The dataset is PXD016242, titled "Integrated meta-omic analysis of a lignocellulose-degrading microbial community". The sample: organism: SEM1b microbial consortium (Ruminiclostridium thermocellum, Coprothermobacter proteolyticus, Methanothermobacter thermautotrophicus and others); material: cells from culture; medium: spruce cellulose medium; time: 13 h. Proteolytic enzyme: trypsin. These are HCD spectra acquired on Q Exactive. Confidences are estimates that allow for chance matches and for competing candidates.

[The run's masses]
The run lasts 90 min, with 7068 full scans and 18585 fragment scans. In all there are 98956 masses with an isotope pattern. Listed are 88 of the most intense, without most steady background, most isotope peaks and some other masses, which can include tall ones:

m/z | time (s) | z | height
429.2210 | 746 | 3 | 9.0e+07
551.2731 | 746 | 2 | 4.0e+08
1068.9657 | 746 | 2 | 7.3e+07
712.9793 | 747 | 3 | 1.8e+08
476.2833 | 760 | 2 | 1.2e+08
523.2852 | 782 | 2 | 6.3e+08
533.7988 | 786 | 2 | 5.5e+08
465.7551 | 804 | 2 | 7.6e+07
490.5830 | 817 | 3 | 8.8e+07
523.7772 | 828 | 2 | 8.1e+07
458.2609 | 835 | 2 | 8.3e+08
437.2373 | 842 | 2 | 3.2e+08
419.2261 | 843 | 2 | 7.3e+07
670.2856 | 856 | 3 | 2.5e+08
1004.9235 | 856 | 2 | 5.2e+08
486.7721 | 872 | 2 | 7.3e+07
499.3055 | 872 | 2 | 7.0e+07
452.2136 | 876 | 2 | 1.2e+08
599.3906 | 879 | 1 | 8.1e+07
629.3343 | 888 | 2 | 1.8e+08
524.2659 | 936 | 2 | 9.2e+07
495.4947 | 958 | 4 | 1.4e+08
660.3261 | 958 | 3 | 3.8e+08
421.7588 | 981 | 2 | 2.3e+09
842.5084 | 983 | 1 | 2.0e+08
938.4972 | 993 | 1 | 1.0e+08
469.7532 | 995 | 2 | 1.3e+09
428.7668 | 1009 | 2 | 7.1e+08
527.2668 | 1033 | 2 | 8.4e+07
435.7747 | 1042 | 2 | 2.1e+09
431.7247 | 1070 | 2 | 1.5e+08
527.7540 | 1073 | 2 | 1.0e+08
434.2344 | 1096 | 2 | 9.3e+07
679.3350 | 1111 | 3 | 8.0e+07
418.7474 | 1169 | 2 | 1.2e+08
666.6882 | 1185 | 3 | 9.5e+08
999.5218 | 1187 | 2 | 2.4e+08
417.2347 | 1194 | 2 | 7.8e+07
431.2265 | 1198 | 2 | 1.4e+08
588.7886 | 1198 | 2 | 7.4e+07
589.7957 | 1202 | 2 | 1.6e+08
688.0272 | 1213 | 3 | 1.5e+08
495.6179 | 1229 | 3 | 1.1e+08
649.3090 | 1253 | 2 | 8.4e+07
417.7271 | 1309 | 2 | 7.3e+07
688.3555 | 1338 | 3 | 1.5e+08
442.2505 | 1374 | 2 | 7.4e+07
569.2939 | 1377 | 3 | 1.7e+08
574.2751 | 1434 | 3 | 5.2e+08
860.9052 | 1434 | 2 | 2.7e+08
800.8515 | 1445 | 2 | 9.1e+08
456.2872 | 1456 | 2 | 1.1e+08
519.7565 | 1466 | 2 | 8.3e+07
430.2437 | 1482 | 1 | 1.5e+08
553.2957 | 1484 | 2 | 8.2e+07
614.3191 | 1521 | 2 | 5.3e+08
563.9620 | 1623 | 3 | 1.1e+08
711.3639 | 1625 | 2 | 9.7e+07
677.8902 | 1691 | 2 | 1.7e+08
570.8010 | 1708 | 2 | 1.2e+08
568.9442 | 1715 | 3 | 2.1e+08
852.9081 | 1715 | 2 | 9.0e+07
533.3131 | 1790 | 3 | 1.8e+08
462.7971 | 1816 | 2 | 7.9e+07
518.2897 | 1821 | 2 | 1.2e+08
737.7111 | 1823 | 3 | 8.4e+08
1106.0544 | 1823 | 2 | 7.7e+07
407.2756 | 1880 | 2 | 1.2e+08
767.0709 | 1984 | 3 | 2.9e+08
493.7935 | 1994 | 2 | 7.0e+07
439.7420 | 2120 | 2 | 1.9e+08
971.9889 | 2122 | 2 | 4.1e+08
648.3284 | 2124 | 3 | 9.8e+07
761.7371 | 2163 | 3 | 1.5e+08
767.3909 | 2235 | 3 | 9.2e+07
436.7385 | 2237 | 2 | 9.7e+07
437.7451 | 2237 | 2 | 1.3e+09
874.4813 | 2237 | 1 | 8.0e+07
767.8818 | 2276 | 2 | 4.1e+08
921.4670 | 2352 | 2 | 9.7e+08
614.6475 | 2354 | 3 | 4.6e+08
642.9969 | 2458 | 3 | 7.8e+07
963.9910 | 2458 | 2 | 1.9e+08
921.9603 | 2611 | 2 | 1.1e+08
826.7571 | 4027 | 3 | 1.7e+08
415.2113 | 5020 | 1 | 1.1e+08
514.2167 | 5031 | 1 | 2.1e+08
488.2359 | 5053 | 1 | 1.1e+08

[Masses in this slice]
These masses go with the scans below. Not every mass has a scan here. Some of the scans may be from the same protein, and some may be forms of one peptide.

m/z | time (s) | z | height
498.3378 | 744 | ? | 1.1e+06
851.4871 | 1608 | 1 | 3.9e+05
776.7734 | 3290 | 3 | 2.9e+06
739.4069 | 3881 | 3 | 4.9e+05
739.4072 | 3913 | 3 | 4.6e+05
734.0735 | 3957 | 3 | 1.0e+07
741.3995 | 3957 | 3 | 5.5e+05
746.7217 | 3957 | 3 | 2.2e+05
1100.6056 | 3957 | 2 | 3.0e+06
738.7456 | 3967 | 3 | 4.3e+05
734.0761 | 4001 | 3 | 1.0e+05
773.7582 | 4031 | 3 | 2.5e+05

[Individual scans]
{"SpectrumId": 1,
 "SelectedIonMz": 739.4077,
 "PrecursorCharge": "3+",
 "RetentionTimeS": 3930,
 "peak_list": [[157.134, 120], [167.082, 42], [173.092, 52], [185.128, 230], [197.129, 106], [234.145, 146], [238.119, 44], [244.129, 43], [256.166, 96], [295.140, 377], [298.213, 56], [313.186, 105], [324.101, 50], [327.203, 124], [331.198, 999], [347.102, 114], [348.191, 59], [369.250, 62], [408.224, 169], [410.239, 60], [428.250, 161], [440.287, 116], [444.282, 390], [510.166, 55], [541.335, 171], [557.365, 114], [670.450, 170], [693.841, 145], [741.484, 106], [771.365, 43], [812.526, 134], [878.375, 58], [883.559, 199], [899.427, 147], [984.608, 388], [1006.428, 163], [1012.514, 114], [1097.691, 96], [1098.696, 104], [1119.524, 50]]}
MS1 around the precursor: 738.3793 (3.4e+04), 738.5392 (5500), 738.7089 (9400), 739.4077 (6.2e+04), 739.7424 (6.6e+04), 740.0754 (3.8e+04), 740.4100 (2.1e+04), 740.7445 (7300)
Putative peptide: ALYC(cam)ADP(ox)AAGLITAAALILPSK
Assignment confidence: moderate
Assigned peaks: 234.145 = y2, 331.198 = y3, 444.282 = y4, 557.365 = y5, 670.450 = y6, 741.484 = y7, 812.526 = y8, 883.559 = y9, 984.608 = y10, 1097.691 = y11, 185.128 = b2, 348.191 = b3, 878.375 = b8, 1006.428 = b10, 313.186 = y3-H2O, 157.134 = a2, 173.092 = int TA, 244.129 = int TAA, 256.166 = int AAL, 298.213 = int ALI, 324.101 = int YC(cam), 327.203 = int AAAL, 347.102 = int C(cam)AD, 369.250 = int AALI, 510.166 = int YC(cam)AD, 1098.696 = y11 13C

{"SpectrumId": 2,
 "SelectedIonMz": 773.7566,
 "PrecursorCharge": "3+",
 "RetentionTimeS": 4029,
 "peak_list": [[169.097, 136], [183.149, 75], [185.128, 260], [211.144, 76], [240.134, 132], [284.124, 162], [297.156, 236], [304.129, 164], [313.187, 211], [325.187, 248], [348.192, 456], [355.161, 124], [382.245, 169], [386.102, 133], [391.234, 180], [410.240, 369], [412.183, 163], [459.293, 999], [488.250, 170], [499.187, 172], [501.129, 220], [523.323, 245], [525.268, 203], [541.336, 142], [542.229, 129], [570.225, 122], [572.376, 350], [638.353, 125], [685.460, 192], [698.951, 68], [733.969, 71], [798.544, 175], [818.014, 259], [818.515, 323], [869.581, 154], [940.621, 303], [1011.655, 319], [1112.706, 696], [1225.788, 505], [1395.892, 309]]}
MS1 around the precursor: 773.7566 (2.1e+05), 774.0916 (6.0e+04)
Putative peptide: ALYC(triox)ADPAAGLITAAALILPSKK
Assignment confidence: strong
Assigned peaks: 459.293 = y4, 572.376 = y5, 685.460 = y6, 798.544 = y7, 869.581 = y8, 940.621 = y9, 1011.655 = y10, 1112.706 = y11, 1225.788 = y12, 1395.892 = y14, 733.969 = y15^2, 818.014 = y17^2, 185.128 = b2, 348.192 = b3, 499.187 = b4, 570.225 = b5, 542.229 = a5, 169.097 = int PA, 183.149 = int LP-CO, 211.144 = int LP, 240.134 = int PAA, 284.124 = int ADP, 297.156 = int PAAG, 313.187 = int PSK, 355.161 = int ADPA, 386.102 = int YC(triox)A, 410.240 = int PAAGL, 501.129 = int YC(triox)AD, 523.323 = int PAAGLI, 818.515 = y17^2 13C

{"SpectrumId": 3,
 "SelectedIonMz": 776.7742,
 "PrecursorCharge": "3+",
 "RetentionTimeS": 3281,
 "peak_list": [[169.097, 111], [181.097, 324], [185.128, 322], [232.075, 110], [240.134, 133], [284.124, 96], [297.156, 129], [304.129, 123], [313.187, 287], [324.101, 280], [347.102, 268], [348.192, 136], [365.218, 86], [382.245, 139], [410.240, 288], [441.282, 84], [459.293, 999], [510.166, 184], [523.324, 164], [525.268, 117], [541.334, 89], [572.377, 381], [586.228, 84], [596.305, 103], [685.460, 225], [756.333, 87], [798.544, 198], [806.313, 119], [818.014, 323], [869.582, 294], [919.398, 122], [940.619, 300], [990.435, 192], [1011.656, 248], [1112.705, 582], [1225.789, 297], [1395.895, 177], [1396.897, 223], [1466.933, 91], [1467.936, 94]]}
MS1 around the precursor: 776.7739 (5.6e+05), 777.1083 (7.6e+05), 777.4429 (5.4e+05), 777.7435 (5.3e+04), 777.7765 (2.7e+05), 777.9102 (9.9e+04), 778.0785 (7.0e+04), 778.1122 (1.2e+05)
Against scan 2, the neutral mass is about 9.05 Da heavier. Recurring here: that scan's y7, y8, y9, y10, y11, y12, y14 and y17^2.
Putative peptide: ALYC(cam)ADPAAGLITAAALILPSKK
Assignment confidence: very strong
Assigned peaks: 459.293 = y4, 572.377 = y5, 685.460 = y6, 798.544 = y7, 869.582 = y8, 940.619 = y9, 1011.656 = y10, 1112.705 = y11, 1225.789 = y12, 1395.895 = y14, 1466.933 = y15, 818.014 = y17^2, 185.128 = b2, 348.192 = b3, 990.435 = b10, 441.282 = y4-H2O, 169.097 = int PA, 232.075 = int C(cam)A, 240.134 = int PAA, 284.124 = int ADP, 297.156 = int PAAG, 313.187 = int PSK, 324.101 = int YC(cam), 347.102 = int C(cam)AD, 410.240 = int PAAGL, 510.166 = int YC(cam)AD, 523.324 = int PAAGLI, 1396.897 = y14 13C, 1467.936 = y15 13C

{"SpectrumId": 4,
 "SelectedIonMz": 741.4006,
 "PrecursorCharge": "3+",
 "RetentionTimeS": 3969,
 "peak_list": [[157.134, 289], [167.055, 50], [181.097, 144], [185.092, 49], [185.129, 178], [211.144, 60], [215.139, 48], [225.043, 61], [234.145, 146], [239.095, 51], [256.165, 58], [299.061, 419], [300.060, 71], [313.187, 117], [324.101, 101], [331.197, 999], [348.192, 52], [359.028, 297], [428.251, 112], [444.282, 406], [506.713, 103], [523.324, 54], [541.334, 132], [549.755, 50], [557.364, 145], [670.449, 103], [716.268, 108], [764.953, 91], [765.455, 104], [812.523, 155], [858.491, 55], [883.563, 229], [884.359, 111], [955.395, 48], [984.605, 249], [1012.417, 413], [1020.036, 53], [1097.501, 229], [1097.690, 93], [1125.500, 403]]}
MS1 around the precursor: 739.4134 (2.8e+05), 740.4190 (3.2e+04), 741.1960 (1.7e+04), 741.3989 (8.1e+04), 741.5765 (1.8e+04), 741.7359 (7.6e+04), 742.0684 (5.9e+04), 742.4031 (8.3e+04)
Putative peptide: ALYC(cam)ADPAAGLITAAALILPSK with a sodium ion in place of a proton (+21.982 Da) (unlocalised)
Assignment confidence: strong
Assigned peaks: 234.145 = y2, 331.197 = y3, 444.282 = y4, 557.364 = y5, 670.449 = y6, 812.523 = y8, 883.563 = y9, 984.605 = y10, 1097.690 = y11, 185.129 = b2, 348.192 = b3, 716.268 = b6, 884.359 = b8, 955.395 = b9, 1012.417 = b10, 1125.500 = b11, 313.187 = y3-H2O, 157.134 = a2, 1097.501 = a11, 185.092 = int PS, 211.144 = int LP, 215.139 = int IT, 256.165 = int AAL, 324.101 = int YC(cam), 523.324 = int PAAGLI

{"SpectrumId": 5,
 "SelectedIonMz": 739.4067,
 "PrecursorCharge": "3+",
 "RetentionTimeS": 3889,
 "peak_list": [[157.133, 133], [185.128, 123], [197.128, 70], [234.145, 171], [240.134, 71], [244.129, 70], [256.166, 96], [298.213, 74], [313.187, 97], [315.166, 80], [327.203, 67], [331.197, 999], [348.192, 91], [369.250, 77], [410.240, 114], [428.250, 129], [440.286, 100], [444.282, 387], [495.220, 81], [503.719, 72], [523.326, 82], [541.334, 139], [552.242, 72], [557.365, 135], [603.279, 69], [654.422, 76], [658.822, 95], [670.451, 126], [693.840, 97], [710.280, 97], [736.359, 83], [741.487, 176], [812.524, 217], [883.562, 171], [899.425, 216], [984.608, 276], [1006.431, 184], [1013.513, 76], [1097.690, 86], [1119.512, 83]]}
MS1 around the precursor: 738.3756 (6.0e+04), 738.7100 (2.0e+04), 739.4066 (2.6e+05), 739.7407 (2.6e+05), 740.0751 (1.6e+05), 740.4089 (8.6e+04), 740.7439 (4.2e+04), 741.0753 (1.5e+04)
Putative peptide: ALYC(cam)ADP(ox)AAGLITAAALILPSK
Assignment confidence: weak
Assigned peaks: 234.145 = y2, 331.197 = y3, 444.282 = y4, 557.365 = y5, 670.451 = y6, 741.487 = y7, 812.524 = y8, 883.562 = y9, 984.608 = y10, 1097.690 = y11, 185.128 = b2, 348.192 = b3, 1006.431 = b10, 1119.512 = b11, 313.187 = y3-H2O, 157.133 = a2, 244.129 = int TAA, 256.166 = int AAL, 298.213 = int ALI, 315.166 = int TAAA, 327.203 = int AAAL, 369.250 = int AALI

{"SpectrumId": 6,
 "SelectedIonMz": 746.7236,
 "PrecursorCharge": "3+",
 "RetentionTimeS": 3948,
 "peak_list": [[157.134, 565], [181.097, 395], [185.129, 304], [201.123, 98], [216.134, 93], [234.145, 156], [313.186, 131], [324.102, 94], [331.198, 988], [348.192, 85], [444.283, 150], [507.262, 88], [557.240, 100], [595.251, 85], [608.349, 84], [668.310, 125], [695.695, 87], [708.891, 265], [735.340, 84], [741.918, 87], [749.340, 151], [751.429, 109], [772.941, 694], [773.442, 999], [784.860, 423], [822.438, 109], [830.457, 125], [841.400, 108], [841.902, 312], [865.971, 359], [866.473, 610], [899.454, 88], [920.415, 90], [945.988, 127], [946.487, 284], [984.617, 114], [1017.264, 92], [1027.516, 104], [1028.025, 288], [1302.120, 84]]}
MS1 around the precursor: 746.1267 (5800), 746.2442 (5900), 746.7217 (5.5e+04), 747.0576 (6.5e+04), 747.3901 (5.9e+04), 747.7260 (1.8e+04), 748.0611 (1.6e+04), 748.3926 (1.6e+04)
Putative peptide: ALYC(cam)ADPAAGLITAAALILPSK plus a calcium ion in place of two protons (+37.947 Da), site not determined
Assignment confidence: weak
Assigned peaks: 234.145 = y2, 331.198 = y3, 444.283 = y4, 984.617 = y10, 830.457 = y17^2, 865.971 = y18^2, 945.988 = y19^2, 1027.516 = y20^2, 185.129 = b2, 348.192 = b3, 216.134 = y2-H2O, 313.186 = y3-H2O, 157.134 = a2, 866.473 = y18^2 13C, 946.487 = y19^2 13C

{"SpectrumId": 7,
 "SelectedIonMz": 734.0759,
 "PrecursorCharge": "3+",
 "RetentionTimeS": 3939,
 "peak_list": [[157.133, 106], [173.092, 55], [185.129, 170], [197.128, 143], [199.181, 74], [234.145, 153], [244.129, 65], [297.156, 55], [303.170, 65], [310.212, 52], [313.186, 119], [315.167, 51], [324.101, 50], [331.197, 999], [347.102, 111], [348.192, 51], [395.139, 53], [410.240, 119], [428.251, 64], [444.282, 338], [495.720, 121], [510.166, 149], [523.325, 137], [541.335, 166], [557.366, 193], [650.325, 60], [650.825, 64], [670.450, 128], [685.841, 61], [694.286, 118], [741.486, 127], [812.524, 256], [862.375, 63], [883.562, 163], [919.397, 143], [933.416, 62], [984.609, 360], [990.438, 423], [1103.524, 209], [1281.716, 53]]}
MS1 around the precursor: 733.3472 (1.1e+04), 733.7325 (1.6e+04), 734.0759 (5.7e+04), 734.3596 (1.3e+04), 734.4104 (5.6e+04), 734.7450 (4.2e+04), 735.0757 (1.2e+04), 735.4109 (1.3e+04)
Relative to scan 4, this peptide measures about 21.97 Da lighter. Shared peaks include that scan's y2, y3, y4, y5, y6, y8, y9 and y10. Moved by the same mass: scan 4's b6 to 694.286, b8 to 862.375, b9 to 933.416, b10 to 990.438, b11 to 1103.524.
Putative peptide: ALYC(cam)ADPAAGLITAAALILPSK
Assignment confidence: very strong
Assigned peaks: 234.145 = y2, 331.197 = y3, 444.282 = y4, 557.366 = y5, 670.450 = y6, 741.486 = y7, 812.524 = y8, 883.562 = y9, 984.609 = y10, 185.129 = b2, 348.192 = b3, 694.286 = b6, 862.375 = b8, 933.416 = b9, 990.438 = b10, 1103.524 = b11, 313.186 = y3-H2O, 157.133 = a2, 173.092 = int TA, 244.129 = int TAA, 297.156 = int PAAG, 315.167 = int TAAA, 324.101 = int YC(cam), 347.102 = int C(cam)AD, 395.139 = int YC(cam)A, 410.240 = int PAAGL, 510.166 = int YC(cam)AD, 523.325 = int PAAGLI

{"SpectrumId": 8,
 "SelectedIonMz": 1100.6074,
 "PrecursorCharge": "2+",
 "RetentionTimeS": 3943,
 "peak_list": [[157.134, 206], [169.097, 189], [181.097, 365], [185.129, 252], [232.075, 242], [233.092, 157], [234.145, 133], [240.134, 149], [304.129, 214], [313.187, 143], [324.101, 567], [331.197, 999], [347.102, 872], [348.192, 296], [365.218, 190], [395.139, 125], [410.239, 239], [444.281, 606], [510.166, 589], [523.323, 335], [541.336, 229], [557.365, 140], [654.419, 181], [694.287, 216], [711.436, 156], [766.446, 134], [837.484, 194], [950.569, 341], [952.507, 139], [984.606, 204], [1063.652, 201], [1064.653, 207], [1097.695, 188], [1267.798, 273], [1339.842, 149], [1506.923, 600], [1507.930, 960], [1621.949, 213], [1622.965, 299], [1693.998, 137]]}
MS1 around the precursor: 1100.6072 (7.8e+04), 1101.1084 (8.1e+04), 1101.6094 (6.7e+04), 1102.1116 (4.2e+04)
Same neutral mass as scan 7, in a different charge state and at about the same time. The peaks in common include that scan's b2, b3, b6, y2, y3, y4, y5 and y10.
Putative peptide: ALYC(cam)ADPAAGLITAAALILPSK
Assignment confidence: very strong
Assigned peaks: 234.145 = y2, 331.197 = y3, 444.281 = y4, 557.365 = y5, 984.606 = y10, 1097.695 = y11, 1267.798 = y13, 1506.923 = y16, 1621.949 = y17, 185.129 = b2, 348.192 = b3, 694.287 = b6, 313.187 = y3-H2O, 157.134 = a2, 240.134 = int PAA, 347.102 = int C(cam)AD, 395.139 = int YC(cam)A, 410.239 = int PAAGL, 510.166 = int YC(cam)AD, 523.323 = int PAAGLI, 1507.930 = y16 13C, 1622.965 = y17 13C

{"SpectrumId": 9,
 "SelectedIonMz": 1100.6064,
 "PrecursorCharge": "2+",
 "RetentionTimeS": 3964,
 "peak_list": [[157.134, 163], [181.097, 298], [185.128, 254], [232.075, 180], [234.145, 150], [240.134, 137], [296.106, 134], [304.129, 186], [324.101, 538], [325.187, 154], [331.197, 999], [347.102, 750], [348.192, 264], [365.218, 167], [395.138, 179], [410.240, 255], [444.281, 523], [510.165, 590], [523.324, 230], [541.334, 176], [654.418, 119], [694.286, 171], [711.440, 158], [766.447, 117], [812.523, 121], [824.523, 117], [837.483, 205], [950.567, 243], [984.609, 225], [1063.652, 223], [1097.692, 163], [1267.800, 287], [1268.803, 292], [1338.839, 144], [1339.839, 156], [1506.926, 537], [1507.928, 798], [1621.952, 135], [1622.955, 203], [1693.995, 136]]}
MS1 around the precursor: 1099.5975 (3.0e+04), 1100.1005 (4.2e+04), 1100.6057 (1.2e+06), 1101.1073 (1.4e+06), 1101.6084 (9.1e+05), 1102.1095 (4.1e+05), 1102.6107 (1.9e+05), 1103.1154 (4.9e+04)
Same precursor as scan 8 and at about the same time. Recurring here: that scan's y2, y3, y4, y10, y11, y13, y16 and y17.
Putative peptide: ALYC(cam)ADPAAGLITAAALILPSK
Assignment confidence: very strong
Assigned peaks: 234.145 = y2, 331.197 = y3, 444.281 = y4, 812.523 = y8, 984.609 = y10, 1097.692 = y11, 1267.800 = y13, 1338.839 = y14, 1506.926 = y16, 1621.952 = y17, 185.128 = b2, 348.192 = b3, 694.286 = b6, 157.134 = a2, 240.134 = int PAA, 347.102 = int C(cam)AD, 395.138 = int YC(cam)A, 410.240 = int PAAGL, 510.165 = int YC(cam)AD, 523.324 = int PAAGLI, 1268.803 = y13 13C, 1339.839 = y14 13C, 1507.928 = y16 13C, 1622.955 = y17 13C

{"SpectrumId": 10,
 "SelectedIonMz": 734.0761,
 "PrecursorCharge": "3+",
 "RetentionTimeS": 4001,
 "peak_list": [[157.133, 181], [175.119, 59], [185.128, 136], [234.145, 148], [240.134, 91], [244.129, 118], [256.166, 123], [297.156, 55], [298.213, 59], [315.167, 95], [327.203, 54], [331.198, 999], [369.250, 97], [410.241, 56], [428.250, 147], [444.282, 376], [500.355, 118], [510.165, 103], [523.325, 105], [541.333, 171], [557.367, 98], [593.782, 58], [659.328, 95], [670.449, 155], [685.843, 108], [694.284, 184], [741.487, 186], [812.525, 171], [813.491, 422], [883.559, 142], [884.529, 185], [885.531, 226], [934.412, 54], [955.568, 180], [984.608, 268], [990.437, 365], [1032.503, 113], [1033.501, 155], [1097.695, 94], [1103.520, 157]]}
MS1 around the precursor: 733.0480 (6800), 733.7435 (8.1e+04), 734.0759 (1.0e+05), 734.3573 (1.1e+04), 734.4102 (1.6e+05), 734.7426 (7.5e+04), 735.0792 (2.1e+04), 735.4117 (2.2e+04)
Same precursor as scan 7. The peaks in common include that scan's y3, y4, y5, y6, y7, y8, y9 and y10.
Putative peptide: ALYC(cam)ADPAAGLITAAALILPSK
Assignment confidence: very strong
Assigned peaks: 234.145 = y2, 331.198 = y3, 444.282 = y4, 557.367 = y5, 670.449 = y6, 741.487 = y7, 812.525 = y8, 883.559 = y9, 984.608 = y10, 1097.695 = y11, 185.128 = b2, 694.284 = b6, 990.437 = b10, 1103.520 = b11, 157.133 = a2, 240.134 = int PAA, 244.129 = int TAA, 256.166 = int AAL, 297.156 = int PAAG, 298.213 = int ALI, 315.167 = int TAAA, 327.203 = int AAAL, 369.250 = int AALI, 410.241 = int PAAGL, 510.165 = int YC(cam)AD, 523.325 = int PAAGLI

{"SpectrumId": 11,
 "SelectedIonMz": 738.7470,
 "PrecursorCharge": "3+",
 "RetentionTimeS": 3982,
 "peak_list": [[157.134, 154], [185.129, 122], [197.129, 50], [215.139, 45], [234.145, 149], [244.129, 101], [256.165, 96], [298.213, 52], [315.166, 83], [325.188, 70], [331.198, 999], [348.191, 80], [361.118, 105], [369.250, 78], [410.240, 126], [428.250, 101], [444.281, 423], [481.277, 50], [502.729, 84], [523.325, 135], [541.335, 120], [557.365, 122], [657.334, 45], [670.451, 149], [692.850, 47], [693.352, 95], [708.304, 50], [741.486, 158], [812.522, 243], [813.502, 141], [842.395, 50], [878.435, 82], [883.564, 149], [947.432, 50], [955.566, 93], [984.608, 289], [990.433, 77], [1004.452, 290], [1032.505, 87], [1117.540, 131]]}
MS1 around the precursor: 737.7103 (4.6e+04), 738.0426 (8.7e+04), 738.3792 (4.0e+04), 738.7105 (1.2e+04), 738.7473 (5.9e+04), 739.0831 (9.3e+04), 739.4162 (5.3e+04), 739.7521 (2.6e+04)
Putative peptide: unassigned

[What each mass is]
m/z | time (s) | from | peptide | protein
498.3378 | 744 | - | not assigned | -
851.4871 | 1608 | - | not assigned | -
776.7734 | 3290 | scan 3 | ALYC(cam)ADPAAGLITAAALILPSKK | Metal dependent phosphohydrolase (A3DBQ7)
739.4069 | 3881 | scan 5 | ALYC(cam)ADP(ox)AAGLITAAALILPSK (only a guess) | Metal dependent phosphohydrolase (A3DBQ7), if the peptide is right
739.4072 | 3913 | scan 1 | ALYC(cam)ADP(ox)AAGLITAAALILPSK (uncertain) | Metal dependent phosphohydrolase (A3DBQ7), if the peptide is right
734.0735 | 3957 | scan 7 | ALYC(cam)ADPAAGLITAAALILPSK | Metal dependent phosphohydrolase (A3DBQ7)
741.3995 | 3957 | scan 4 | ALYC(cam)ADPAAGLITAAALILPSK + a sodium ion in place of a proton (+21.982 Da) (site open) | Metal dependent phosphohydrolase (A3DBQ7)
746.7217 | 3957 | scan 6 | ALYC(cam)ADPAAGLITAAALILPSK plus a calcium ion in place of two protons (+37.947 Da), site not determined (only a guess) | Metal dependent phosphohydrolase (A3DBQ7), if the peptide is right
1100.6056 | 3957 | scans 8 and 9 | ALYC(cam)ADPAAGLITAAALILPSK | Metal dependent phosphohydrolase (A3DBQ7)
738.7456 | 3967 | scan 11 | not assigned | -
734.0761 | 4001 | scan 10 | ALYC(cam)ADPAAGLITAAALILPSK | Metal dependent phosphohydrolase (A3DBQ7)
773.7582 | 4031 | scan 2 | ALYC(triox)ADPAAGLITAAALILPSKK | Metal dependent phosphohydrolase (A3DBQ7)

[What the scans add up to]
- Scans 2, 3, 4, 7, 8, 9 and 10: 2 peptides of Metal dependent phosphohydrolase (Cthe_0145, A3DBQ7, Acetivibrio thermocellus). These scans cover residues 104-126 of its 183 residues. Scans 1, 5 and 6 may belong here too.